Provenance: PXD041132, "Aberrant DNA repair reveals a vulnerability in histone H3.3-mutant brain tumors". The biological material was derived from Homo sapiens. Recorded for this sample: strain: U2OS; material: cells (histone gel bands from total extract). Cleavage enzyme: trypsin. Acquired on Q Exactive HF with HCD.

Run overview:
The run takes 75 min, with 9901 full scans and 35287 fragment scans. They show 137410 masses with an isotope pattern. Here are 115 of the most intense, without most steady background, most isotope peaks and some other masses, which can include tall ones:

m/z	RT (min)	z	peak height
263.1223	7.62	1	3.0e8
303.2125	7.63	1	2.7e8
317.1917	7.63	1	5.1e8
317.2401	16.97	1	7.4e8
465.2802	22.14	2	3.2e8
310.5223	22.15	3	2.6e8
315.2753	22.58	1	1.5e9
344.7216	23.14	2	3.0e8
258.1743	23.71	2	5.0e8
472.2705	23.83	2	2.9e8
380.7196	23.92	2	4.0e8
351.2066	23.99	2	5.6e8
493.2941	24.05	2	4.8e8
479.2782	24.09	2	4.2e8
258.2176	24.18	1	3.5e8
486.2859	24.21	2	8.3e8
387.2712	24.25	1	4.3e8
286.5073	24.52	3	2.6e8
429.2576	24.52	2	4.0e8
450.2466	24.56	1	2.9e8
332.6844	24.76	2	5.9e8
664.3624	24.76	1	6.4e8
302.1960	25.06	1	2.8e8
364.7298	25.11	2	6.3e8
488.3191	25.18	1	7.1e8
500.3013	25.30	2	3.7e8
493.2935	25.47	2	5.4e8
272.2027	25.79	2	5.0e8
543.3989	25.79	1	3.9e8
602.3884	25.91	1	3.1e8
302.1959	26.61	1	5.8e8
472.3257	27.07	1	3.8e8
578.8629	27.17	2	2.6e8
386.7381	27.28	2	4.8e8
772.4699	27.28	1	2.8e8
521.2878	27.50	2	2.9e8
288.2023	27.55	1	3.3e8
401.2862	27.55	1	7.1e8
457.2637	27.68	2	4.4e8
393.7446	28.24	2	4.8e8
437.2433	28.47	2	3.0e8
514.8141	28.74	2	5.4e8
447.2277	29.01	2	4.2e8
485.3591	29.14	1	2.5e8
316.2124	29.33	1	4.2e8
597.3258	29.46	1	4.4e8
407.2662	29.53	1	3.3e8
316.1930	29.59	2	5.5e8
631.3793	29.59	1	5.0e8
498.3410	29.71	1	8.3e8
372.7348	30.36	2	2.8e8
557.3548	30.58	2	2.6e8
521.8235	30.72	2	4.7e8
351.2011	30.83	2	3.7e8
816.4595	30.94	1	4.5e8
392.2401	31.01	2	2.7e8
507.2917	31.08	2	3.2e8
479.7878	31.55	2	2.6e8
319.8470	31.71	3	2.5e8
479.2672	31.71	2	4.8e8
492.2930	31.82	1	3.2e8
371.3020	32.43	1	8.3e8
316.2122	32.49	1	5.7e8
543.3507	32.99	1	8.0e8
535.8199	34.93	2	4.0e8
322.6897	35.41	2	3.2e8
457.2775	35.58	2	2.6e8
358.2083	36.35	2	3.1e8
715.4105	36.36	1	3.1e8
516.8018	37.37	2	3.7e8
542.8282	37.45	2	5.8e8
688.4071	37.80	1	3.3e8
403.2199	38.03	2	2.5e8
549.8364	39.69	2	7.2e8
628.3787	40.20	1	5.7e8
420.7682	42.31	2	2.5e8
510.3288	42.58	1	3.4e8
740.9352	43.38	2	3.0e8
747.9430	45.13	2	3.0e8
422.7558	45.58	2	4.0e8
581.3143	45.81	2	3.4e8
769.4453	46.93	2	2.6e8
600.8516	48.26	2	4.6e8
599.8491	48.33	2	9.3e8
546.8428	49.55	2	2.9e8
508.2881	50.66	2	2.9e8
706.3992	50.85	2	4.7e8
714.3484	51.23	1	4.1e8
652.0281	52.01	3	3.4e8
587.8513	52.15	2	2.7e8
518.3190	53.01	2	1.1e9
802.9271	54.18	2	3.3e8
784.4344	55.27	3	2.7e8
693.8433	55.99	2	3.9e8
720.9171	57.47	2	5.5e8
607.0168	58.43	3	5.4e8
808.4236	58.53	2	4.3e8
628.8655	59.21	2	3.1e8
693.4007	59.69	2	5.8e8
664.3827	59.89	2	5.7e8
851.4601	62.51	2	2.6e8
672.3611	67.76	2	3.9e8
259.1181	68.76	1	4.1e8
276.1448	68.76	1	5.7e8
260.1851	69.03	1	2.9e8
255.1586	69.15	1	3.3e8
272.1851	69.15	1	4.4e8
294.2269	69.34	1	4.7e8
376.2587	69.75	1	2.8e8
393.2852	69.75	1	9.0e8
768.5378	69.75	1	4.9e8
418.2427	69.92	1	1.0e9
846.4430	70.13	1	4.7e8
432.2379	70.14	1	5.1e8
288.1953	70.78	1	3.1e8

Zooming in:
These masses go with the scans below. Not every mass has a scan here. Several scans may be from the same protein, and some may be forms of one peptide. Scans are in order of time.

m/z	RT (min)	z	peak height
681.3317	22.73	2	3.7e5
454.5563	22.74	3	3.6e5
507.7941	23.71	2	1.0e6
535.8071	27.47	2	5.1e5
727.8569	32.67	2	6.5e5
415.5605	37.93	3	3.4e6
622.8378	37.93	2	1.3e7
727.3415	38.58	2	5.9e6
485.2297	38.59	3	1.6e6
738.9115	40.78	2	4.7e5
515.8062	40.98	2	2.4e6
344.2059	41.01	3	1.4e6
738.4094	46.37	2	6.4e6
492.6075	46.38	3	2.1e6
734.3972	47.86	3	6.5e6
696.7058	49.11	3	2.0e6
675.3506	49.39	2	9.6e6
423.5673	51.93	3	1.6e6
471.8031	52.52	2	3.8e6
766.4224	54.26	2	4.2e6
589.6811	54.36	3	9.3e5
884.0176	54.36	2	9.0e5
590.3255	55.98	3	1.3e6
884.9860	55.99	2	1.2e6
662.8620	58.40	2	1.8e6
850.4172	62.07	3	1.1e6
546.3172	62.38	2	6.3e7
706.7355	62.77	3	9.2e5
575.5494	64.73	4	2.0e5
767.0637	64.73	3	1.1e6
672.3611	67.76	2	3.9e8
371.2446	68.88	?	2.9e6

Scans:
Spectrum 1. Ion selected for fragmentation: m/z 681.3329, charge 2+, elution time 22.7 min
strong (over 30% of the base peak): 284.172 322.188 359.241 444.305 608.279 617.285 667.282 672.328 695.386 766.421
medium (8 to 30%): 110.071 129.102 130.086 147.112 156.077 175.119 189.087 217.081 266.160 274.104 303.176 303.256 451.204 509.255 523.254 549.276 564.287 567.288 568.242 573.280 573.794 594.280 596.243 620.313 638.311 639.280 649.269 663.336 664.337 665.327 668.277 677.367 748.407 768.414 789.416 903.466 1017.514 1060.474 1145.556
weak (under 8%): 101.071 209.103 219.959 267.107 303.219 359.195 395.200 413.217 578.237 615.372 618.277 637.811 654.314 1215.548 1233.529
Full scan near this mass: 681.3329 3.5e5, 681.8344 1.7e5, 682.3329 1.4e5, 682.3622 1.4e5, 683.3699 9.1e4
Suggested sequence: SEGAGGHAPGKEHK, probability 99%
Source protein: 5'-AMP-activated protein kinase subunit beta-2 (PRKAB2, O43741)
Matched peaks:
* 110.071 = imm(H)
* 129.102 = y1-H2O
* 130.086 = y1-NH3
* 147.112 = y1
* 189.087 = a2
* 209.103 = int(HA)
* 217.081 = b2
* 266.160 = y2-H2O
* 267.107 = int(EH)
* 274.104 = b3
* 284.172 = y2
* 395.200 = y3-H2O
* 413.217 = y3
* 509.255 = y10^2+
* 549.276 = int(PGKEH)
* 564.287 = y12-H2O^2+
* 578.237 = b7-H2O
* 596.243 = b7
* 608.279 = b13^2+
* 637.811 = y13^2+
* 638.311 = y13^2+ iso1
* 639.280 = a8
* 649.269 = b8-H2O
* 667.282 = b8
* 672.328 = precursor-H2O^2+
* 677.367 = y6-H2O
* 695.386 = y6
* 748.407 = y7-H2O
* 766.421 = y7
* 903.466 = y8
* 1017.514 = y10
* 1060.474 = b12-H2O
* 1215.548 = b13

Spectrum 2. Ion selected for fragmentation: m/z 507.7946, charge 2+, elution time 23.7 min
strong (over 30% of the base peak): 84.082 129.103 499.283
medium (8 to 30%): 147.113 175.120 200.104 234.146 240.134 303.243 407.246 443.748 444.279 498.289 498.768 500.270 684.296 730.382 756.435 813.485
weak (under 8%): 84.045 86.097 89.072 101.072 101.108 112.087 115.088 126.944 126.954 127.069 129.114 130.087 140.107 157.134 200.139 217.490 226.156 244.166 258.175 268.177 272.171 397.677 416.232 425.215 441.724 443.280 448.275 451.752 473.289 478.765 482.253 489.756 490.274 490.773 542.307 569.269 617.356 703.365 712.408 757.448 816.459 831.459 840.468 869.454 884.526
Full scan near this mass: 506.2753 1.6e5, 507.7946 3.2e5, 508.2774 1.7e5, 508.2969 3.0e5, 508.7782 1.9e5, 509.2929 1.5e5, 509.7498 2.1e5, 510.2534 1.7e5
Suggested sequence: KRQEAVAGR, probability 50%; else KQREVAQR, probability 45%
Another sequence also explains some of the peaks.
Source protein: TNF receptor-associated factor 2 (TRAF2, Q12933), if the peptide is right
Matched peaks under the best match:
* 84.045 = imm(E-H2O)
* 84.082 = imm(K-NH3)
* 101.072 = imm(Q)
* 101.108 = a1
* 112.087 = imm(R-NH3)
* 129.114 = imm(R)
* 175.120 = y1
* 268.177 = b2-NH3
* 443.748 = y8^2+
* 473.289 = y5
* 499.283 = precursor-NH3^2+
* 542.307 = b4
* 712.408 = b6
* 730.382 = y7
* 840.468 = b8
* 869.454 = y8-NH3

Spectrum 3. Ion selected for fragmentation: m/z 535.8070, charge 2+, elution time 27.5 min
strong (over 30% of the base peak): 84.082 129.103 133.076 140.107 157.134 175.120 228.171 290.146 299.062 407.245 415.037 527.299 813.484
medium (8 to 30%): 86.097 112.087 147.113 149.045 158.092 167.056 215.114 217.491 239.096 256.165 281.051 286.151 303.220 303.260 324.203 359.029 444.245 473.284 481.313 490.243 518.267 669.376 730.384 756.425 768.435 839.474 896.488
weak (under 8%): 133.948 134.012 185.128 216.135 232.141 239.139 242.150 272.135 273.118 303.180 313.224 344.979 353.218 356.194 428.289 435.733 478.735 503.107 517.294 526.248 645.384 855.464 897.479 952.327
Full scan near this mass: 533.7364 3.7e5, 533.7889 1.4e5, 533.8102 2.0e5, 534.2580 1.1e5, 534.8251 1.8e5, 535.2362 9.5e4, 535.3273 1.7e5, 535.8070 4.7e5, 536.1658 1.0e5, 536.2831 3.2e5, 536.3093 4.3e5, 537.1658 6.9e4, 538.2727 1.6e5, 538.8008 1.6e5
Suggested sequence: K[Propionyl]RQEAVAGR, probability 85%
Source protein: TNF receptor-associated factor 2 (TRAF2, Q12933)
Matched peaks:
* 112.087 = imm(R-NH3)
* 157.134 = a1
* 158.092 = y1-NH3
* 175.120 = y1
* 215.114 = y2-NH3
* 232.141 = y2
* 242.150 = int(AVA)
* 286.151 = y3-NH3
* 303.180 = y3
* 324.203 = b2-NH3
* 473.284 = y5
* 527.299 = precursor-NH3^2+
* 669.376 = b5
* 730.384 = y7
* 768.435 = b6
* 839.474 = b7
* 896.488 = b8

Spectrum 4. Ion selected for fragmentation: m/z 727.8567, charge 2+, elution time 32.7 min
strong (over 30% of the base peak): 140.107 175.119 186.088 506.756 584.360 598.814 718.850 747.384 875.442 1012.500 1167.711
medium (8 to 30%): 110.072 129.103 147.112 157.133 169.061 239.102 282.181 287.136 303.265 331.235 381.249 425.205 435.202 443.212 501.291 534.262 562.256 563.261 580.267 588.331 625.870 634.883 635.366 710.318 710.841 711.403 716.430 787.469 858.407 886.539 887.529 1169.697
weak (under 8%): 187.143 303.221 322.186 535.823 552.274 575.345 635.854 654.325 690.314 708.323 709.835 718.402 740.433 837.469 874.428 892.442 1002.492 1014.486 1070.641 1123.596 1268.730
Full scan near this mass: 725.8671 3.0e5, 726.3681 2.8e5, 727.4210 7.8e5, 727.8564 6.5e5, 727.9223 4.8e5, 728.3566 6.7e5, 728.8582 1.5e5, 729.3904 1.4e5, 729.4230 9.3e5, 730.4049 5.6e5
Suggested sequence: EEK[Propionyl]HQK[Propionyl]QMER, probability 90%
Source protein: Moesin (MSN, P26038)
Matched peaks:
* 110.072 = imm(H)
* 175.119 = y1
* 287.136 = y2-NH3
* 322.186 = int(K[Propionyl]H)
* 425.205 = b3-H2O
* 435.202 = y3
* 443.212 = b3
* 506.756 = y7^2+
* 552.274 = a4
* 562.256 = b4-H2O
* 563.261 = y4
* 580.267 = b4
* 598.814 = y8^2+
* 654.325 = y9-H2O^2+
* 690.314 = b5-H2O
* 708.323 = b5
* 718.850 = precursor-H2O^2+
* 747.384 = y5
* 858.407 = y6-NH3
* 874.428 = b6-H2O
* 875.442 = y6
* 892.442 = b6
* 1002.492 = b7-H2O
* 1012.500 = y7

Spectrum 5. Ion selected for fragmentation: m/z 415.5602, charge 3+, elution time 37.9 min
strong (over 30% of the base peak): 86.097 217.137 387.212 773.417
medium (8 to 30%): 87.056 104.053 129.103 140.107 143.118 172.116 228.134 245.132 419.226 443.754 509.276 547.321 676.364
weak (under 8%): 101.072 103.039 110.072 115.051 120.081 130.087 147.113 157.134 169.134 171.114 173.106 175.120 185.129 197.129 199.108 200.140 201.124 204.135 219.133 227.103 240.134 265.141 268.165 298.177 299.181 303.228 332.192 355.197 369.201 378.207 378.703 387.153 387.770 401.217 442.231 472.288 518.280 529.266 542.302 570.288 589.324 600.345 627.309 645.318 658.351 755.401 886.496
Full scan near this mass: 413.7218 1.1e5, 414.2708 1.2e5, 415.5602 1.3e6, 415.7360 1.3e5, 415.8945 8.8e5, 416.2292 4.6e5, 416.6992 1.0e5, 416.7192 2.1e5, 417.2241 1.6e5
Suggested sequence: GGIMLPEKSQGK, probability 99%
Source protein: 10 kDa heat shock protein, mitochondrial (HSPE1, P61604)
Matched peaks:
* 86.097 = imm(L/I)
* 87.056 = a2
* 101.072 = imm(Q)
* 104.053 = imm(M)
* 115.051 = b2
* 129.103 = y1-H2O
* 130.087 = y1-NH3
* 143.118 = int(GI-CO)
* 147.113 = y1
* 171.114 = int(GI)
* 199.108 = int(PE-CO)
* 200.140 = a3
* 204.135 = y2
* 217.137 = int(IM-CO)
* 227.103 = int(PE)
* 228.134 = b3
* 245.132 = int(IM)
* 332.192 = y3
* 355.197 = int(PEK)
* 378.207 = y7-H2O^2+
* 378.703 = y7-NH3^2+
* 387.212 = y7^2+
* 401.217 = y4-H2O
* 419.226 = y4
* 442.231 = int(PEKS)
* 443.754 = y8^2+
* 509.276 = y9^2+
* 547.321 = y5
* 570.288 = int(PEKSQ)
* 627.309 = int(PEKSQG)
* 658.351 = y6-H2O
* 676.364 = y6
* 755.401 = y7-H2O
* 773.417 = y7
* 886.496 = y8

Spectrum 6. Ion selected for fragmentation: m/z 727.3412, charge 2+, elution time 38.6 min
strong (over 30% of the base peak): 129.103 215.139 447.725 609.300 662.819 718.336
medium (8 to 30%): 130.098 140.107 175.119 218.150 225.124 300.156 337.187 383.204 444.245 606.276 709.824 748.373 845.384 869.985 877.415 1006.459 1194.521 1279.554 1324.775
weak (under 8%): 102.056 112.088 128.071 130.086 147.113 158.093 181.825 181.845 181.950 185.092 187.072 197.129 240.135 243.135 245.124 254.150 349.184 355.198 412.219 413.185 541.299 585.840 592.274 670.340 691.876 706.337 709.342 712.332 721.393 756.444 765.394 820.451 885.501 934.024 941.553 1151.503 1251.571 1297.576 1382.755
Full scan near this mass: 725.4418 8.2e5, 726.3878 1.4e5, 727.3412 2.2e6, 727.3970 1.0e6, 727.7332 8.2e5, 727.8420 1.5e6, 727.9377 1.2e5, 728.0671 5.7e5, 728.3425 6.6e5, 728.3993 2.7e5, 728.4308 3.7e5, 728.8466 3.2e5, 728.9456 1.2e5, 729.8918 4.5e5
Suggested sequence: ELGMEERPYSSR, probability 99%
Source protein: ADP-ribosylhydrolase ARH3 (ADPRS, Q9NX46)
Matched peaks:
* 102.056 = a1
* 112.088 = imm(R-NH3)
* 158.093 = y1-NH3
* 175.119 = y1
* 215.139 = a2
* 225.124 = b2-H2O
* 243.135 = b2
* 245.124 = y2-NH3
* 300.156 = b3
* 349.184 = y3
* 383.204 = y6^2+
* 413.185 = b4-H2O
* 447.725 = y7^2+
* 592.274 = y5-NH3
* 606.276 = y10^2+
* 609.300 = y5
* 662.819 = y11^2+
* 718.336 = precursor-H2O^2+
* 748.373 = y6-NH3
* 765.394 = y6
* 845.384 = b7
* 877.415 = y7-NH3
* 1006.459 = y8-NH3
* 1194.521 = y10-NH3
* 1251.571 = a11
* 1279.554 = b11

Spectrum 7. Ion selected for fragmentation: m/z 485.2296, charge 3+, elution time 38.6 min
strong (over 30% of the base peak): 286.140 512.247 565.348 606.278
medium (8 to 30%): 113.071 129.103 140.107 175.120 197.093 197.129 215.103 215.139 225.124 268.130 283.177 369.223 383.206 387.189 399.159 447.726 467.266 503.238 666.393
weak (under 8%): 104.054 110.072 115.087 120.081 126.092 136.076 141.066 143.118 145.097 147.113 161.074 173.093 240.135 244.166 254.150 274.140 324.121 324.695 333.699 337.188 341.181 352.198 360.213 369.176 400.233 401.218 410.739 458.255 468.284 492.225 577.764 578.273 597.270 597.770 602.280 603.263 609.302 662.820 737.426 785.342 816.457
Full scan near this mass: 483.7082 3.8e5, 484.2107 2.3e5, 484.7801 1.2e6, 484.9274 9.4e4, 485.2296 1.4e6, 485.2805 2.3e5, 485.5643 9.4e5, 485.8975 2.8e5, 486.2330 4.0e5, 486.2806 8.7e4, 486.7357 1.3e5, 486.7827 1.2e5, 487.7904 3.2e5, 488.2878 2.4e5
The same neutral mass as scan 6, in a different charge state and at about the same time. Shared peaks include scan 6's y1, y5, y6^2+, y7^2+, y10^2+ and y11^2+.
Suggested sequence: ELGMEERPYSSR, probability 99%
Source protein: ADP-ribosylhydrolase ARH3 (ADPRS, Q9NX46)
Matched peaks:
* 104.054 = imm(M)
* 136.076 = imm(Y)
* 175.120 = y1
* 215.139 = a2
* 225.124 = b2-H2O
* 383.206 = y6^2+
* 447.726 = y7^2+
* 503.238 = y8-H2O^2+
* 512.247 = y4
* 577.764 = y9^2+
* 597.270 = y10-H2O^2+
* 597.770 = y10-NH3^2+
* 606.278 = y10^2+
* 609.302 = y5
* 662.820 = y11^2+

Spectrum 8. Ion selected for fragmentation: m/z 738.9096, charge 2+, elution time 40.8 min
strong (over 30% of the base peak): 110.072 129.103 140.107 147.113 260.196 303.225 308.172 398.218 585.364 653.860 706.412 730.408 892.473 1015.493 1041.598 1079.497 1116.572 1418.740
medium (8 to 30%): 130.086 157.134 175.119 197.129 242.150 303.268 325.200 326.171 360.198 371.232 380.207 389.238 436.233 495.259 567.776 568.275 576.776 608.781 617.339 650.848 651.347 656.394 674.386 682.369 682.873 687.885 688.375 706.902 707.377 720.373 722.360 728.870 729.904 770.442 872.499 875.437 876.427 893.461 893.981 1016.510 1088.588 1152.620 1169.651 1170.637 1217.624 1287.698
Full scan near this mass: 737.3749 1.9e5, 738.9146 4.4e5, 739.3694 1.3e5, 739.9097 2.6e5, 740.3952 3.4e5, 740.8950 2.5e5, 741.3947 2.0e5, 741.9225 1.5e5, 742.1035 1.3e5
Suggested sequence: IGHQSK[Propionyl]NAPVELK, probability 90%
Source protein: 26S proteasome non-ATPase regulatory subunit 5 (PSMD5, Q16401)
Matched peaks:
* 110.072 = imm(H)
* 129.103 = y1-H2O
* 130.086 = y1-NH3
* 147.113 = y1
* 197.129 = int(PV)
* 260.196 = y2
* 308.172 = b3
* 326.171 = int(PVE)
* 371.232 = y3-H2O
* 389.238 = y3
* 436.233 = b4
* 495.259 = b9^2+
* 585.364 = y5
* 653.860 = y11^2+
* 656.394 = y6
* 682.369 = y12^2+
* 682.873 = y12^2+ iso1
* 707.377 = b6
* 729.904 = precursor-H2O^2+
* 730.408 = precursor-NH3^2+
* 770.442 = y7
* 875.437 = b8-NH3
* 892.473 = b8
* 1041.598 = y9
* 1088.588 = b10
* 1152.620 = y10-NH3
* 1169.651 = y10
* 1217.624 = b11

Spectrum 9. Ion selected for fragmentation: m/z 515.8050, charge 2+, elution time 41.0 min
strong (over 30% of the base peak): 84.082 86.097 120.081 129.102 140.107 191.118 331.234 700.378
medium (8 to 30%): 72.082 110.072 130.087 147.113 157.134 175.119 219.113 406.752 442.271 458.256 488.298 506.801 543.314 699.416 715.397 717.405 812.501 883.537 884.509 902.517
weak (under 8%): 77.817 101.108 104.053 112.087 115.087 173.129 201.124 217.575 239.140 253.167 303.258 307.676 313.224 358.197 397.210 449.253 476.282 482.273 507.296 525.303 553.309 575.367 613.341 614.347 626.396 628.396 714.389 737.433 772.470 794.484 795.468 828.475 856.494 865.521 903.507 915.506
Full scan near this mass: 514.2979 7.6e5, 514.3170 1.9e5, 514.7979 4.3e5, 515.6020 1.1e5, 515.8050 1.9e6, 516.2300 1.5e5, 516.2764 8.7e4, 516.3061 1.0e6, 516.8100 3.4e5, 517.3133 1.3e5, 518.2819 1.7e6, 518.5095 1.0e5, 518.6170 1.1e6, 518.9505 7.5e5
Suggested sequence: FAIRPDK[Propionyl]K, probability 90%
Source protein: NADH-cytochrome b5 reductase 3 (CYB5R3, P00387)
Matched peaks:
* 84.082 = imm(K-NH3)
* 86.097 = imm(L/I)
* 101.108 = imm(K)
* 112.087 = imm(R-NH3)
* 120.081 = imm(F)
* 129.102 = y1-H2O
* 130.087 = y1-NH3
* 147.113 = y1
* 191.118 = a2
* 219.113 = b2
* 313.224 = y2-H2O
* 331.234 = y2
* 397.210 = int(PDK[Propionyl])
* 406.752 = y6^2+
* 442.271 = y7^2+
* 482.273 = int(IRPD)
* 488.298 = b4
* 506.801 = precursor-H2O^2+
* 507.296 = precursor-NH3^2+
* 525.303 = y4-H2O
* 543.314 = y4
* 553.309 = int(RPDK[Propionyl])
* 699.416 = y5
* 700.378 = b6
* 794.484 = y6-H2O
* 795.468 = y6-NH3
* 812.501 = y6
* 865.521 = y7-H2O
* 883.537 = y7

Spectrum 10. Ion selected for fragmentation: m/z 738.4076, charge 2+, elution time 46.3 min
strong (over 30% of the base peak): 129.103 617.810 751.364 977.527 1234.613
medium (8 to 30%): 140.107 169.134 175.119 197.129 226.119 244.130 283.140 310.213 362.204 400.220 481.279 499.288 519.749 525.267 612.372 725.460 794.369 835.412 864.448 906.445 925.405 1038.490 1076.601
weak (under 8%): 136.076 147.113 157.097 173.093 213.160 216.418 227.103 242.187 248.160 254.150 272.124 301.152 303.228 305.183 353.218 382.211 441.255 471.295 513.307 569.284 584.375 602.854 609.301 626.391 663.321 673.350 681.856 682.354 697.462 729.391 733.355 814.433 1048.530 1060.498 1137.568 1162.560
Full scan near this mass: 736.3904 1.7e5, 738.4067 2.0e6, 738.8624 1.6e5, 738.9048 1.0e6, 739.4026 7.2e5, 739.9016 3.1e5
Suggested sequence: VGDKVLLPEYGGTK, probability 99%
Source protein: 10 kDa heat shock protein, mitochondrial (HSPE1, P61604)
Matched peaks:
* 129.103 = a2
* 136.076 = imm(Y)
* 147.113 = y1
* 157.097 = b2
* 213.160 = int(VL)
* 227.103 = int(PE)
* 244.130 = a3
* 248.160 = y2
* 272.124 = b3
* 301.152 = int(GDK)
* 305.183 = y3
* 362.204 = y4
* 382.211 = b4-H2O
* 400.220 = b4
* 471.295 = a5
* 481.279 = b5-H2O
* 499.288 = b5
* 525.267 = y5
* 584.375 = a6
* 602.854 = y11^2+
* 612.372 = b6
* 697.462 = a7
* 725.460 = b7
* 733.355 = y7-H2O
* 751.364 = y7
* 864.448 = y8
* 977.527 = y9
* 1076.601 = y10

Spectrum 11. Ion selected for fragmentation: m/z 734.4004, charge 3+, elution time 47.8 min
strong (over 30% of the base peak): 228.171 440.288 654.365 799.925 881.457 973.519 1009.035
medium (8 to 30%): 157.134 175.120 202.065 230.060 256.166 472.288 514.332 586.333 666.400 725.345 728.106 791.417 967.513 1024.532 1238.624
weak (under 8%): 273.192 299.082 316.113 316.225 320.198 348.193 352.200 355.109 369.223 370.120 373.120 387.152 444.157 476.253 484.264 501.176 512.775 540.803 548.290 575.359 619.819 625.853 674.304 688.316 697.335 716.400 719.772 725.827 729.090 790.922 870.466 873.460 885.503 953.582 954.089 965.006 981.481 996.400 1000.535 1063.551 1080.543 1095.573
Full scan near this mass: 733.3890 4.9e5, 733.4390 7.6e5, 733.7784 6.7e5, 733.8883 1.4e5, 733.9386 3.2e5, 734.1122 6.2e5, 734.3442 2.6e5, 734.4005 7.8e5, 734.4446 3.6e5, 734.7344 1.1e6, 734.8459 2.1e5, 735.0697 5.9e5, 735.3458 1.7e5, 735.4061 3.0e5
Suggested sequence: K[Propionyl]AK[Propionyl]YQYGGLNSGRPVTPPR, probability 90%
Source protein: Serine/threonine-protein phosphatase PP1-beta catalytic subunit (PPP1CB, P62140)
Matched peaks:
* 157.134 = a1
* 175.120 = y1
* 228.171 = a2
* 256.166 = b2
* 320.198 = int(K[Propionyl]Y-CO)
* 348.193 = int(K[Propionyl]Y)
* 352.200 = y3-NH3
* 369.223 = y3
* 440.288 = b3
* 476.253 = b7^2+
* 540.803 = y10^2+
* 625.853 = y12^2+
* 654.365 = y13^2+
* 666.400 = y6
* 790.922 = y15-H2O^2+
* 791.417 = y15-NH3^2+
* 799.925 = y15^2+
* 881.457 = y16^2+
* 965.006 = y17-NH3^2+
* 973.519 = y17^2+
* 1009.035 = y18^2+

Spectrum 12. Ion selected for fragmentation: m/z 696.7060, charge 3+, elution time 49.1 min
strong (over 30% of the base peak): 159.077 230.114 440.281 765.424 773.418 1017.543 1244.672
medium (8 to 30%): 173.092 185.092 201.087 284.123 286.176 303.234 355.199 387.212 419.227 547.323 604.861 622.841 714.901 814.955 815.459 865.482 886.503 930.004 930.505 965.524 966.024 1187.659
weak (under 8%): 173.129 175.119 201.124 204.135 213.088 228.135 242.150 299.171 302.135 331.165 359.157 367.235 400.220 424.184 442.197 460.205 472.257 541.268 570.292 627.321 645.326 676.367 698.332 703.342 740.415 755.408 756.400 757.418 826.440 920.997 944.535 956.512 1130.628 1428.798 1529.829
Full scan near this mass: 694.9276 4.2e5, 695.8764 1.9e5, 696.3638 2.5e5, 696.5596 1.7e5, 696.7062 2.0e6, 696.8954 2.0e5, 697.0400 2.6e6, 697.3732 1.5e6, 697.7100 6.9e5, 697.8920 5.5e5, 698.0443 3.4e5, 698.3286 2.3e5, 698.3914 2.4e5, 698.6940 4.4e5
Relative to scan 5, this peptide measures about 843.44 Da heavier. Recurring here: scan 5's y2, y4, y5, y6, y7, y7^2+ and y8. Shifted by that mass, divided by the ion's charge: scan 5's y8^2+ to 865.482 (y16^2+ here).
Suggested sequence: SAAETVTK[Propionyl]GGIMLPEKSQGK, probability 90%
Source protein: 10 kDa heat shock protein, mitochondrial (HSPE1, P61604)
Matched peaks:
* 159.077 = b2
* 173.092 = int(AE-CO)
* 173.129 = int(TV-CO)
* 201.087 = int(AE)
* 201.124 = int(TV)
* 204.135 = y2
* 228.135 = int(GGI)
* 230.114 = b3
* 242.150 = int(K[Propionyl]G)
* 284.123 = int(AET-H2O)
* 286.176 = int(TK[Propionyl])
* 299.171 = int(K[Propionyl]GG)
* 302.135 = int(AET)
* 331.165 = a4
* 355.199 = int(PEK)
* 359.157 = b4
* 387.212 = y7^2+
* 400.220 = int(TK[Propionyl]GG)
* 419.227 = y4
* 442.197 = b5-H2O
* 460.205 = b5
* 541.268 = b6-H2O
* 547.323 = y5
* 570.292 = int(PEKSQ)
* 622.841 = y12^2+
* 676.367 = y6
* 714.901 = y13^2+
* 755.408 = y7-H2O
* 765.424 = y14^2+
* 773.418 = y7
* 814.955 = y15^2+
* 815.459 = y15^2+ iso1
* 826.440 = b8-H2O
* 865.482 = y16^2+
* 886.503 = y8
* 920.997 = y17-H2O^2+
* 930.004 = y17^2+
* 930.505 = y17^2+ iso1
* 956.512 = y18-H2O^2+
* 965.524 = y18^2+
* 966.024 = y18^2+ iso1
* 1017.543 = y9
* 1130.628 = y10
* 1187.659 = y11
* 1244.672 = y12
* 1428.798 = y13
* 1529.829 = y14

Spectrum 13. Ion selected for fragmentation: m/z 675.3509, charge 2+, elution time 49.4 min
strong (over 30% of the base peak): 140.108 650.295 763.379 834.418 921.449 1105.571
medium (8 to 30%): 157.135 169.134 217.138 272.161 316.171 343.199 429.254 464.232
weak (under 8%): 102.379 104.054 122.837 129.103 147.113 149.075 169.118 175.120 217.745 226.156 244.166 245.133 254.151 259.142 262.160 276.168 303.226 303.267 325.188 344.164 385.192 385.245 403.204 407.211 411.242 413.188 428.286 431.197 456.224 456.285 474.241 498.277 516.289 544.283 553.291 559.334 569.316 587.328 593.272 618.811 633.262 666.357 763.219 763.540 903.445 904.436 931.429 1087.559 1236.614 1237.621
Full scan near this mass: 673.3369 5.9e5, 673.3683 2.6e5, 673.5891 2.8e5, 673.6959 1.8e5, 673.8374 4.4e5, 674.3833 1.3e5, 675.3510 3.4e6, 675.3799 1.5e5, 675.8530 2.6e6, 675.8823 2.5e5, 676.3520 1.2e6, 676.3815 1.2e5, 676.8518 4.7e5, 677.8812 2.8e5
Suggested sequence: LMK[Propionyl]SAIGEGMTR, probability 90%
Source protein: V-type proton ATPase subunit B, brain isoform (ATP6V1B2, P21281) (or a close relative)
Matched peaks:
* 104.054 = imm(M)
* 175.120 = y1
* 217.138 = a2
* 244.166 = int(K[Propionyl]S-CO)
* 245.133 = b2
* 254.151 = int(K[Propionyl]S-H2O)
* 259.142 = y2-NH3
* 272.161 = int(K[Propionyl]S)
* 276.168 = y2
* 316.171 = int(MK[Propionyl])
* 325.188 = int(K[Propionyl]SA-H2O)
* 343.199 = int(K[Propionyl]SA)
* 385.192 = int(MK[Propionyl]S-H2O)
* 403.204 = int(MK[Propionyl]S)
* 407.211 = y3
* 411.242 = b3-H2O
* 429.254 = b3
* 456.285 = int(K[Propionyl]SAI)
* 464.232 = y4
* 474.241 = int(MK[Propionyl]SA)
* 498.277 = b4-H2O
* 516.289 = b4
* 544.283 = y10-H2O^2+
* 553.291 = y10^2+
* 559.334 = a5
* 569.316 = b5-H2O
* 587.328 = b5
* 593.272 = y5
* 618.811 = y11^2+
* 650.295 = y6
* 763.379 = y7
* 834.418 = y8
* 903.445 = y9-H2O
* 921.449 = y9
* 1087.559 = y10-H2O
* 1105.571 = y10
* 1236.614 = y11
* 1237.621 = y11 iso1

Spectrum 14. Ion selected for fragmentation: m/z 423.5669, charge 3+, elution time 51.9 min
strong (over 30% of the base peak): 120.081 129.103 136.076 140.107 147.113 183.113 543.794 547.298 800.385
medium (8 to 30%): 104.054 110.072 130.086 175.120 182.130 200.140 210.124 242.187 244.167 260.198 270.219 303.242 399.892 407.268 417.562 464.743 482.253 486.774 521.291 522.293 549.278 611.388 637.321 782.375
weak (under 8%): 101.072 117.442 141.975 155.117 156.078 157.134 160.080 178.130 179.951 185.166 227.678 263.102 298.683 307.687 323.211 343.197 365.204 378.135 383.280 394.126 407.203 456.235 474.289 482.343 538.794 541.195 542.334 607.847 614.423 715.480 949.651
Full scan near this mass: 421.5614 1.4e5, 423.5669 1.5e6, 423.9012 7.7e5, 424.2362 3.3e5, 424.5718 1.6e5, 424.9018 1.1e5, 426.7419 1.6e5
Suggested sequence: QVLKYDDFLK, probability 99%
Source protein: Rho GTPase-activating protein 1 (ARHGAP1, Q07960)
Matched peaks:
* 101.072 = a1
* 120.081 = imm(F)
* 129.103 = y1-H2O
* 130.086 = y1-NH3
* 136.076 = imm(Y)
* 147.113 = y1
* 200.140 = a2
* 210.124 = b2-H2O
* 242.187 = y2-H2O
* 260.198 = y2
* 307.687 = b5-H2O^2+
* 323.211 = b3-H2O
* 365.204 = b6-H2O^2+
* 394.126 = int(YDD)
* 407.268 = y3
* 417.562 = precursor-H2O^3+
* 456.235 = y7-NH3^2+
* 464.743 = y7^2+
* 521.291 = y8^2+
* 522.293 = y4
* 541.195 = int(YDDF)
* 637.321 = y5
* 782.375 = y6-H2O
* 800.385 = y6

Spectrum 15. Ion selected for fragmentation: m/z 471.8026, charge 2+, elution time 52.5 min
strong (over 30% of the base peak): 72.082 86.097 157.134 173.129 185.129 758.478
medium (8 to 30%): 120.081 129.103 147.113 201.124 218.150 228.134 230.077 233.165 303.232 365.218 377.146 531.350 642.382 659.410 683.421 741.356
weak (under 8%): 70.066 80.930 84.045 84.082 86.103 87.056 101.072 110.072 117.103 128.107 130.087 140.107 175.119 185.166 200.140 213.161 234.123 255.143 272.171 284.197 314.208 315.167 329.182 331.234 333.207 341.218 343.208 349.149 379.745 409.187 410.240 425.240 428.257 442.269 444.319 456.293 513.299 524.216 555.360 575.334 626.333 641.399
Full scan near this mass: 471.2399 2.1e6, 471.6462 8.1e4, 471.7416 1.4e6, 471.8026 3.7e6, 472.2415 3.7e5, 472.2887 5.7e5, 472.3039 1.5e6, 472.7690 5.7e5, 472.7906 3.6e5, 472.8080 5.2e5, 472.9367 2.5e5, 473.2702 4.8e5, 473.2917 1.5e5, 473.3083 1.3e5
Suggested sequence: ALVQSLLAK, probability 99%
Source protein: ADP-ribosylhydrolase ARH3 (ADPRS, Q9NX46)
Matched peaks:
* 72.082 = imm(V)
* 84.045 = imm(Q-NH3)
* 84.082 = imm(K-NH3)
* 86.097 = imm(L/I)
* 101.072 = imm(Q)
* 129.103 = y1-H2O
* 130.087 = y1-NH3
* 147.113 = y1
* 157.134 = a2
* 185.129 = b2
* 185.166 = int(LV-CO)
* 200.140 = y2-H2O
* 201.124 = y2-NH3
* 213.161 = int(LV)
* 218.150 = y2
* 228.134 = int(VQ)
* 284.197 = b3
* 314.208 = y3-NH3
* 315.167 = int(VQS)
* 329.182 = int(QSL)
* 331.234 = y3
* 341.218 = int(LVQ)
* 379.745 = y7^2+
* 442.269 = int(QSLL)
* 444.319 = y4
* 531.350 = y5
* 641.399 = y6-H2O
* 642.382 = y6-NH3
* 659.410 = y6
* 758.478 = y7
Probably co-isolated: LFQVLAPR (2+, m/z 472.29): y1 175.119, y2 272.171, y3 343.208, y4 456.293, y5 555.360, y6 683.421

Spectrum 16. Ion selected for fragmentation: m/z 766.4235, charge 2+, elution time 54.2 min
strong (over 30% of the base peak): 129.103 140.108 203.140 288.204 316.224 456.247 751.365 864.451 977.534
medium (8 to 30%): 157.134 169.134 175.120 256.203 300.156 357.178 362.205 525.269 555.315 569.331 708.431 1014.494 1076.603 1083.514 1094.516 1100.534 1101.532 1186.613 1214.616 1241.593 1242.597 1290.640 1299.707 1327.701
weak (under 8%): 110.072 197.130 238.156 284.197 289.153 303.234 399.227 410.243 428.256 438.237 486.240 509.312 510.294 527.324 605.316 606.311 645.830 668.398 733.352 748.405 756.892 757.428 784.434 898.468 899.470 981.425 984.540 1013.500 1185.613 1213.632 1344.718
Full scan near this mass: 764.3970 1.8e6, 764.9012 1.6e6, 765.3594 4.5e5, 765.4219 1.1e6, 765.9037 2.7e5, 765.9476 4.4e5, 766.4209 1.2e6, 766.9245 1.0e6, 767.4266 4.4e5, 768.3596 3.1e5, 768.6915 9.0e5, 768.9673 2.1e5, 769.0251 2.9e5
Suggested sequence: VGDK[Propionyl]VLLPEYGGTK, probability 40%
Source protein: 10 kDa heat shock protein, mitochondrial (HSPE1, P61604), if the peptide is right
Matched peaks:
* 129.103 = a2
* 357.178 = int(GDK[Propionyl])
* 362.205 = y4
* 399.227 = int(DK[Propionyl]V)
* 428.256 = a4
* 438.237 = b4-H2O
* 456.247 = b4
* 525.269 = y5
* 527.324 = a5
* 555.315 = b5
* 668.398 = b6
* 733.352 = y7-H2O
* 751.365 = y7
* 864.451 = y8
* 977.534 = y9
* 1076.603 = y10

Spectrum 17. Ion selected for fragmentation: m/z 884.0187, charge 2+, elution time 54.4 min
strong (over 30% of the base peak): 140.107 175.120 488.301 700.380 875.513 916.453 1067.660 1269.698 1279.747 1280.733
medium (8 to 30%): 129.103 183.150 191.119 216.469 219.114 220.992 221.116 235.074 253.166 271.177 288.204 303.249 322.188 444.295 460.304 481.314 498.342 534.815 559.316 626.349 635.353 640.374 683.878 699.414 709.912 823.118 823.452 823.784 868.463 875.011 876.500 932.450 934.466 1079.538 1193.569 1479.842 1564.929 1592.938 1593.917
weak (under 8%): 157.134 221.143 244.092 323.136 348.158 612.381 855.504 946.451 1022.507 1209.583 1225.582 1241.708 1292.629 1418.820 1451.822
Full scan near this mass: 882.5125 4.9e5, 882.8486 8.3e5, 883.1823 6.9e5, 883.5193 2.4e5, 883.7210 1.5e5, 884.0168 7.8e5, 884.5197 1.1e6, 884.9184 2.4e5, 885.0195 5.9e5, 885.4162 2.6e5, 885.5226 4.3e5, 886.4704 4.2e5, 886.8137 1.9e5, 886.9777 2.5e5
Compared with scan 9, this peptide measures about 736.43 Da heavier. Recurring here: scan 9's b2, b4 and b6. Shifted by that mass: that scan's y2 to 1067.660 (y8 here), y4 to 1279.747 (y10 here).
Suggested sequence: FAIRPDK[Propionyl]K[Propionyl]SNPIIR, probability 90%
Source protein: NADH-cytochrome b5 reductase 3 (CYB5R3, P00387)
Matched peaks:
* 175.120 = y1
* 191.119 = a2
* 219.114 = b2
* 271.177 = y2-NH3
* 288.204 = y2
* 460.304 = a4
* 481.314 = y4-NH3
* 488.301 = b4
* 498.342 = y4
* 534.815 = b8^2+
* 612.381 = y5
* 626.349 = b10-H2O^2+
* 635.353 = b10^2+
* 640.374 = y10^2+
* 683.878 = b11^2+
* 699.414 = y6
* 700.380 = b6
* 709.912 = y11-NH3^2+
* 875.011 = precursor-H2O^2+
* 875.513 = precursor-NH3^2+
* 1067.660 = y8
* 1241.708 = a10
* 1269.698 = b10
* 1279.747 = y10
* 1418.820 = y11-NH3
* 1479.842 = b12

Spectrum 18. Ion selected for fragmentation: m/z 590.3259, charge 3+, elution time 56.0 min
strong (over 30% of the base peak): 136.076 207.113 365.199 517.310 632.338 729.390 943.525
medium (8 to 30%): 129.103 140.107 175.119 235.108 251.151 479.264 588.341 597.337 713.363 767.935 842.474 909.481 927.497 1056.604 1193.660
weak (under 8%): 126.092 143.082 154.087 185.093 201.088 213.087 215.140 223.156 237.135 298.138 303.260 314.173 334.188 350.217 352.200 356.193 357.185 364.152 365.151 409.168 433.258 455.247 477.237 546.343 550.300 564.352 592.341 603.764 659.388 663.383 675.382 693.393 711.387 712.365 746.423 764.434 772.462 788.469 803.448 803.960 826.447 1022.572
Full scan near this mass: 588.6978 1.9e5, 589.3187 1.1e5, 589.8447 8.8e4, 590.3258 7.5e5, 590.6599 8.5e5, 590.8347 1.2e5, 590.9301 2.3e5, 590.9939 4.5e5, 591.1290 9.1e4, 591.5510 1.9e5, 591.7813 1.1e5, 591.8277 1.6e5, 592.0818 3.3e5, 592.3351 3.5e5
Suggested sequence: YAEIVHLTLPDGTK[Propionyl]R, probability 90%
Source protein: V-type proton ATPase subunit B, brain isoform (ATP6V1B2, P21281)
Matched peaks:
* 136.076 = imm(Y)
* 175.119 = y1
* 185.093 = int(PD-CO)
* 201.088 = int(AE)
* 207.113 = a2
* 213.087 = int(PD)
* 215.140 = int(LT)
* 223.156 = int(HL-CO)
* 235.108 = b2
* 237.135 = int(VH)
* 251.151 = int(HL)
* 314.173 = int(AEI)
* 334.188 = int(HLT-H2O)
* 350.217 = int(IVH)
* 352.200 = int(HLT)
* 356.193 = y6-H2O^2+
* 357.185 = b6^2+
* 364.152 = b3
* 365.199 = y6^2+
* 455.247 = b8-H2O^2+
* 477.237 = b4
* 479.264 = int(EIVH)
* 517.310 = y4
* 597.337 = y10^2+
* 632.338 = y5
* 711.387 = y6-H2O
* 712.365 = y6-NH3
* 713.363 = b6
* 729.390 = y6
* 767.935 = y13^2+
* 803.448 = y14^2+
* 826.447 = b7
* 842.474 = y7
* 909.481 = b8-H2O
* 927.497 = b8
* 943.525 = y8
* 1022.572 = b9-H2O
* 1056.604 = y9
* 1193.660 = y10

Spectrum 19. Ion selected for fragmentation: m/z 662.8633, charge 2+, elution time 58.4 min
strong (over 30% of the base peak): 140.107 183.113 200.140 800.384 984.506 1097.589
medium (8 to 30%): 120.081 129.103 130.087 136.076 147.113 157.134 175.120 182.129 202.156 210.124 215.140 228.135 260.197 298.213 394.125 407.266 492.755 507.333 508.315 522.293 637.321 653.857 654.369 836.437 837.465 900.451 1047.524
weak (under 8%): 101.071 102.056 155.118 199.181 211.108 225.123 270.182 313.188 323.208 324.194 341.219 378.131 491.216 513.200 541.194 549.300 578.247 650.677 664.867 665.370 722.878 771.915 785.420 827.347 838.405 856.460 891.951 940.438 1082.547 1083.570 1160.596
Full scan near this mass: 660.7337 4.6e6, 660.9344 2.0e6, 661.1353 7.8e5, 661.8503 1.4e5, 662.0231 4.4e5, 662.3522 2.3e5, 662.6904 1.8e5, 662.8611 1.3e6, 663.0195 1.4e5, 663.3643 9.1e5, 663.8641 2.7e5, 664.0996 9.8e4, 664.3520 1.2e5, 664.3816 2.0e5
Against scan 14, this peptide measures about 56.03 Da heavier. Recurring here: scan 14's y1, y2, y3, y4, y5 and y6. Shifted by that mass, divided by the ion's charge: that scan's y7^2+ to 492.755, y8^2+ to 549.300.
Suggested sequence: QVLK[Propionyl]YDDFLK, probability 90%
Source protein: Rho GTPase-activating protein 1 (ARHGAP1, Q07960)
Matched peaks:
* 101.071 = a1
* 120.081 = imm(F)
* 129.103 = y1-H2O
* 130.087 = y1-NH3
* 136.076 = imm(Y)
* 147.113 = y1
* 200.140 = a2
* 210.124 = b2-H2O
* 211.108 = b2-NH3
* 228.135 = b2
* 260.197 = y2
* 298.213 = int(LK[Propionyl])
* 323.208 = b3-H2O
* 324.194 = b3-NH3
* 341.219 = b3
* 378.131 = int(DDF)
* 394.125 = int(YDD)
* 407.266 = y3
* 491.216 = int(DDFL)
* 492.755 = y7^2+
* 507.333 = b4-H2O
* 508.315 = b4-NH3
* 522.293 = y4
* 541.194 = int(YDDF)
* 549.300 = y8^2+
* 578.247 = int(K[Propionyl]YDD)
* 637.321 = y5
* 653.857 = precursor-H2O^2+
* 785.420 = b6-H2O
* 800.384 = y6
* 900.451 = b7-H2O
* 984.506 = y7
* 1047.524 = b8-H2O
* 1097.589 = y8
* 1160.596 = b9-H2O

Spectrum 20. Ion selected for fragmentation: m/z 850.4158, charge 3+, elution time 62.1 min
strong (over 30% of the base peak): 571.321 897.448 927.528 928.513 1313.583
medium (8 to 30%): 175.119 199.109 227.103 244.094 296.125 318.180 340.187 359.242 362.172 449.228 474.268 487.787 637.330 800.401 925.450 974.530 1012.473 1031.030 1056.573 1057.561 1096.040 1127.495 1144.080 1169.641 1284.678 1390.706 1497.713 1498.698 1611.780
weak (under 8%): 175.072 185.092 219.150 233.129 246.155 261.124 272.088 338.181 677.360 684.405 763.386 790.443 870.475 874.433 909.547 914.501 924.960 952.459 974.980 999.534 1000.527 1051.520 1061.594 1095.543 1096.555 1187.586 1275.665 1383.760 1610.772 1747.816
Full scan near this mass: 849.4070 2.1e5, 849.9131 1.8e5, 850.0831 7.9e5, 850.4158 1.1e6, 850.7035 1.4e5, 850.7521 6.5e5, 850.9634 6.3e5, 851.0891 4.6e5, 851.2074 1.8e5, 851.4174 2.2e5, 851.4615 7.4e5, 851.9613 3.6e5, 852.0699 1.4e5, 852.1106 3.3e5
Suggested sequence: SSSPELVTHLK[Propionyl]WDDPYYDIAR via the M+1 peak, probability 90%
Source protein: Rho GTPase-activating protein 1 (ARHGAP1, Q07960)
Matched peaks:
* 175.072 = b2
* 175.119 = y1
* 185.092 = int(SP)
* 199.109 = int(PE-CO)
* 227.103 = int(PE)
* 233.129 = int(PY-CO)
* 244.094 = b3-H2O
* 246.155 = y2
* 261.124 = int(PY)
* 338.181 = int(VTH)
* 340.187 = int(PEL)
* 359.242 = y3
* 449.228 = y7^2+
* 474.268 = y4
* 637.330 = y5
* 677.360 = int(PELVTH)
* 800.401 = y6
* 874.433 = y13^2+
* 897.448 = y7
* 924.960 = y14^2+
* 1012.473 = y8
* 1031.030 = y16^2+
* 1095.543 = y17^2+
* 1096.040 = y17^2+ iso1
* 1127.495 = y9
* 1144.080 = y18^2+
* 1187.586 = b20^2+
* 1313.583 = y10
* 1497.713 = y11
* 1610.772 = y12
* 1611.780 = y12 iso1
* 1747.816 = y13

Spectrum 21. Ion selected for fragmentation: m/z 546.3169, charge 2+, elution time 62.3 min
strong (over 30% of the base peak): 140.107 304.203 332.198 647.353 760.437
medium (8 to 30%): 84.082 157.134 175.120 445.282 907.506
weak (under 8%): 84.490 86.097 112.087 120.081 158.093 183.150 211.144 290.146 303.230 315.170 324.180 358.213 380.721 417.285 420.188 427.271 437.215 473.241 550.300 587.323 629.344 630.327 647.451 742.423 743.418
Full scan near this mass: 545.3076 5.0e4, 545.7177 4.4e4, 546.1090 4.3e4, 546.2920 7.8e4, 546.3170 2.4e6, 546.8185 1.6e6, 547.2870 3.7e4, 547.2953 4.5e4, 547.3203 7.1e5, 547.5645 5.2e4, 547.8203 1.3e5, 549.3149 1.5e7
Suggested sequence: K[Propionyl]FLPLFDR, probability 90%
Source protein: 10 kDa heat shock protein, mitochondrial (HSPE1, P61604)
Matched peaks:
* 86.097 = imm(L/I)
* 112.087 = imm(R-NH3)
* 120.081 = imm(F)
* 157.134 = a1
* 158.093 = y1-NH3
* 175.120 = y1
* 183.150 = int(LP-CO)
* 211.144 = int(LP)
* 290.146 = y2
* 304.203 = a2
* 315.170 = b2-NH3
* 324.180 = y5^2+
* 332.198 = b2
* 358.213 = int(FLP)
* 380.721 = y6^2+
* 417.285 = a3
* 420.188 = y3-NH3
* 427.271 = b3-H2O
* 437.215 = y3
* 445.282 = b3
* 473.241 = int(PLFD)
* 550.300 = y4
* 629.344 = y5-H2O
* 630.327 = y5-NH3
* 647.353 = y5
* 742.423 = y6-H2O
* 760.437 = y6
* 907.506 = y7

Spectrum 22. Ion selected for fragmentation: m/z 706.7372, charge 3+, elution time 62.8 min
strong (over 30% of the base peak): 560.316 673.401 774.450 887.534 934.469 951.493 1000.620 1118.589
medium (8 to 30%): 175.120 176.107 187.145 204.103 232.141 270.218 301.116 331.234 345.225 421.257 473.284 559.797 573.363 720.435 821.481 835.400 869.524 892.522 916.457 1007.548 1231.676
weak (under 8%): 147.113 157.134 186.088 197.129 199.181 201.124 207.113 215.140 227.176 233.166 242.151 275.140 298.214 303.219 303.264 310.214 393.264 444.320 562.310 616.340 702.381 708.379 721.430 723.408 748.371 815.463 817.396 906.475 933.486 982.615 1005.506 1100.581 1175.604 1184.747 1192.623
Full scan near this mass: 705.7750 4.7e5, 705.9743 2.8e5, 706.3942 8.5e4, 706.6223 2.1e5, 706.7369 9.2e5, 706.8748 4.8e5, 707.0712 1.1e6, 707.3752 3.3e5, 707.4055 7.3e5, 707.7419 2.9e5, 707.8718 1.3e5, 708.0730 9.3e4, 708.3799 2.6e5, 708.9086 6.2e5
Suggested sequence: GLIHPDDSVK[Propionyl]ILTLSQIGR, probability 90%
Source protein: 26S proteasome non-ATPase regulatory subunit 5 (PSMD5, Q16401)
Matched peaks:
* 175.120 = y1
* 187.145 = int(LT-CO)
* 197.129 = int(LT-H2O)
* 199.181 = int(LI-CO)
* 201.124 = int(LS)
* 215.140 = int(LT)
* 227.176 = int(LI)
* 232.141 = y2
* 242.151 = int(QI)
* 270.218 = int(K[Propionyl]I-CO)
* 298.214 = int(K[Propionyl]I)
* 345.225 = y3
* 393.264 = a4
* 421.257 = b4
* 473.284 = y4
* 559.797 = b10^2+
* 560.316 = y5
* 616.340 = b11^2+
* 673.401 = y6
* 723.408 = b13^2+
* 748.371 = b7
* 774.450 = y7
* 835.400 = b8
* 869.524 = y8-H2O
* 887.534 = y8
* 906.475 = a9
* 916.457 = b9-H2O
* 934.469 = b9
* 982.615 = y9-H2O
* 1000.620 = y9
* 1100.581 = b10-H2O
* 1118.589 = b10
* 1184.747 = y10
* 1231.676 = b11

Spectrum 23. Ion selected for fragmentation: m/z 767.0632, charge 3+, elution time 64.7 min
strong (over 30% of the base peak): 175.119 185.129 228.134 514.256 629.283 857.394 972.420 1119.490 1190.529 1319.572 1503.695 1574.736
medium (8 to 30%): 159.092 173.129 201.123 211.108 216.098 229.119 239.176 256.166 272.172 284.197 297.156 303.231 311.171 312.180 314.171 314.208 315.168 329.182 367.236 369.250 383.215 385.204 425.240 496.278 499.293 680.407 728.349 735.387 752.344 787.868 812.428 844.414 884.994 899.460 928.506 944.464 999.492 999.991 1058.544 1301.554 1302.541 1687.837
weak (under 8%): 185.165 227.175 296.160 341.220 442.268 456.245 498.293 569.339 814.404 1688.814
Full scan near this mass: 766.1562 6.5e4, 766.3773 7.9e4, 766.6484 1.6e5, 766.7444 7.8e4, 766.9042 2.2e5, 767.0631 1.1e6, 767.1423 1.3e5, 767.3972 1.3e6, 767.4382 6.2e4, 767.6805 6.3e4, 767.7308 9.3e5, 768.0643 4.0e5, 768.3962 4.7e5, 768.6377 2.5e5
Relative to scan 15, this peptide measures about 1356.58 Da heavier. The peaks in common include that scan's b2 and b3. Moved by the same mass: scan 15's y1 to 1503.695 (y12 here), y2 to 1574.736 (y13 here).
Suggested sequence: ALVQSLLAK[Propionyl]EAFDEVDMAHR, probability 90%
Source protein: ADP-ribosylhydrolase ARH3 (ADPRS, Q9NX46)
Matched peaks:
* 173.129 = int(SL-CO)
* 175.119 = y1
* 185.129 = b2
* 201.123 = int(SL)
* 211.108 = int(EV-H2O)
* 216.098 = int(QS)
* 227.175 = int(LL)
* 228.134 = int(VQ)
* 229.119 = int(EV)
* 256.166 = int(AK[Propionyl])
* 284.197 = b3
* 296.160 = int(K[Propionyl]E-H2O)
* 297.156 = int(VQS-H2O)
* 311.171 = int(QSL-H2O)
* 312.180 = y2
* 314.171 = int(K[Propionyl]E)
* 314.208 = int(SLL)
* 315.168 = int(VQS)
* 329.182 = int(QSL)
* 341.220 = int(LVQ)
* 369.250 = int(LAK[Propionyl])
* 383.215 = y3
* 442.268 = int(QSLL)
* 456.245 = int(AK[Propionyl]EA)
* 498.293 = int(LAK[Propionyl]E)
* 499.293 = b5
* 514.256 = y4
* 629.283 = y5
* 728.349 = y6
* 752.344 = y12^2+
* 787.868 = y13^2+
* 844.414 = y14^2+
* 857.394 = y7
* 944.464 = y16^2+
* 972.420 = y8
* 999.492 = y17-H2O^2+
* 999.991 = y17-NH3^2+
* 1119.490 = y9
* 1190.529 = y10
* 1301.554 = y11-H2O
* 1302.541 = y11-NH3
* 1319.572 = y11
* 1503.695 = y12
* 1574.736 = y13

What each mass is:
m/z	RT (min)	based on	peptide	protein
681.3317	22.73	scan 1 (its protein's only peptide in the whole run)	SEGAGGHAPGKEHK	PRKAB2 (rests on one peptide)
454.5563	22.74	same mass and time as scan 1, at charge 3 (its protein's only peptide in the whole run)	SEGAGGHAPGKEHK	PRKAB2 (rests on one peptide)
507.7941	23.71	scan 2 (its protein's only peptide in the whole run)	KRQEAVAGR (uncertain)	TRAF2, if the peptide is right (rests on one peptide)
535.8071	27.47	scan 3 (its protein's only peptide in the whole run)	K[Propionyl]RQEAVAGR	TRAF2 (rests on one peptide)
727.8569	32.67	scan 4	EEK[Propionyl]HQK[Propionyl]QMER	MSN
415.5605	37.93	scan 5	GGIMLPEKSQGK	HSPE1
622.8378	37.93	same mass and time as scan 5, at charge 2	GGIMLPEKSQGK	HSPE1
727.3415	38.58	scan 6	ELGMEERPYSSR	ADPRS
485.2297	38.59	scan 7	ELGMEERPYSSR	ADPRS
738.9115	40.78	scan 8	IGHQSK[Propionyl]NAPVELK	PSMD5
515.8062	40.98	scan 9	FAIRPDK[Propionyl]K	CYB5R3
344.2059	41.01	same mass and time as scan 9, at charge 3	FAIRPDK[Propionyl]K	CYB5R3
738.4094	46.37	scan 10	VGDKVLLPEYGGTK	HSPE1
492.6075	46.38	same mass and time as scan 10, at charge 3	VGDKVLLPEYGGTK	HSPE1
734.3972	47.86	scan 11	K[Propionyl]AK[Propionyl]YQYGGLNSGRPVTPPR	PPP1CB
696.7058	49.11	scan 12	SAAETVTK[Propionyl]GGIMLPEKSQGK	HSPE1
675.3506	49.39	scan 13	LMK[Propionyl]SAIGEGMTR	ATP6V1B2 (or a close relative)
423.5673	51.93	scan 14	QVLKYDDFLK	ARHGAP1
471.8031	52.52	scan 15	ALVQSLLAK	ADPRS
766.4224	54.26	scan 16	VGDK[Propionyl]VLLPEYGGTK (only a guess)	HSPE1, if the peptide is right
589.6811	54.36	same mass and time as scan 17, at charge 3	FAIRPDK[Propionyl]K[Propionyl]SNPIIR	CYB5R3
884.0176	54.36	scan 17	FAIRPDK[Propionyl]K[Propionyl]SNPIIR	CYB5R3
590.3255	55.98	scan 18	YAEIVHLTLPDGTK[Propionyl]R	ATP6V1B2
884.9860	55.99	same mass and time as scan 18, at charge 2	YAEIVHLTLPDGTK[Propionyl]R	ATP6V1B2
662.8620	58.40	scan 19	QVLK[Propionyl]YDDFLK	ARHGAP1
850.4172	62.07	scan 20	SSSPELVTHLK[Propionyl]WDDPYYDIAR via the M+1 peak	ARHGAP1
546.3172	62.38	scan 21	K[Propionyl]FLPLFDR	HSPE1
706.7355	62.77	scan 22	GLIHPDDSVK[Propionyl]ILTLSQIGR	PSMD5
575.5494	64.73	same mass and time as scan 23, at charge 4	ALVQSLLAK[Propionyl]EAFDEVDMAHR	ADPRS
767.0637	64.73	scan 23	ALVQSLLAK[Propionyl]EAFDEVDMAHR	ADPRS
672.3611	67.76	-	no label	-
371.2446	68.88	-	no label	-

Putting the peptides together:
- Scans 5, 10, 12 and 21: 4 peptides of 10 kDa heat shock protein, mitochondrial (HSPE1, P61604). These scans cover residues 8-15, 21-40 and 67-80 of its 102 residues. Scan 16 may belong here too.
- Scans 6, 7, 15 and 23: 3 peptides of ADP-ribosylhydrolase ARH3 (ADPRS, Q9NX46). These scans cover residues 84-103 and 234-245 of its 363 residues.
- Scans 8 and 22: 2 peptides of 26S proteasome non-ATPase regulatory subunit 5 (PSMD5, Q16401). These scans cover residues 91-109 and 346-358 of its 504 residues.
- Scans 9 and 17: 2 peptides of NADH-cytochrome b5 reductase 3 (CYB5R3, P00387). These scans cover residues 157-170 of its 301 residues.
- Scans 13 and 18: 2 peptides of V-type proton ATPase subunit B, brain isoform (ATP6V1B2, P21281). These scans cover residues 68-82 and 401-412 of its 511 residues. 1 of the peptides could also come from a close relative.
- Scans 14, 19 and 20: 2 peptides of Rho GTPase-activating protein 1 (ARHGAP1, Q07960). These scans cover residues 49-69 and 209-218 of its 439 residues.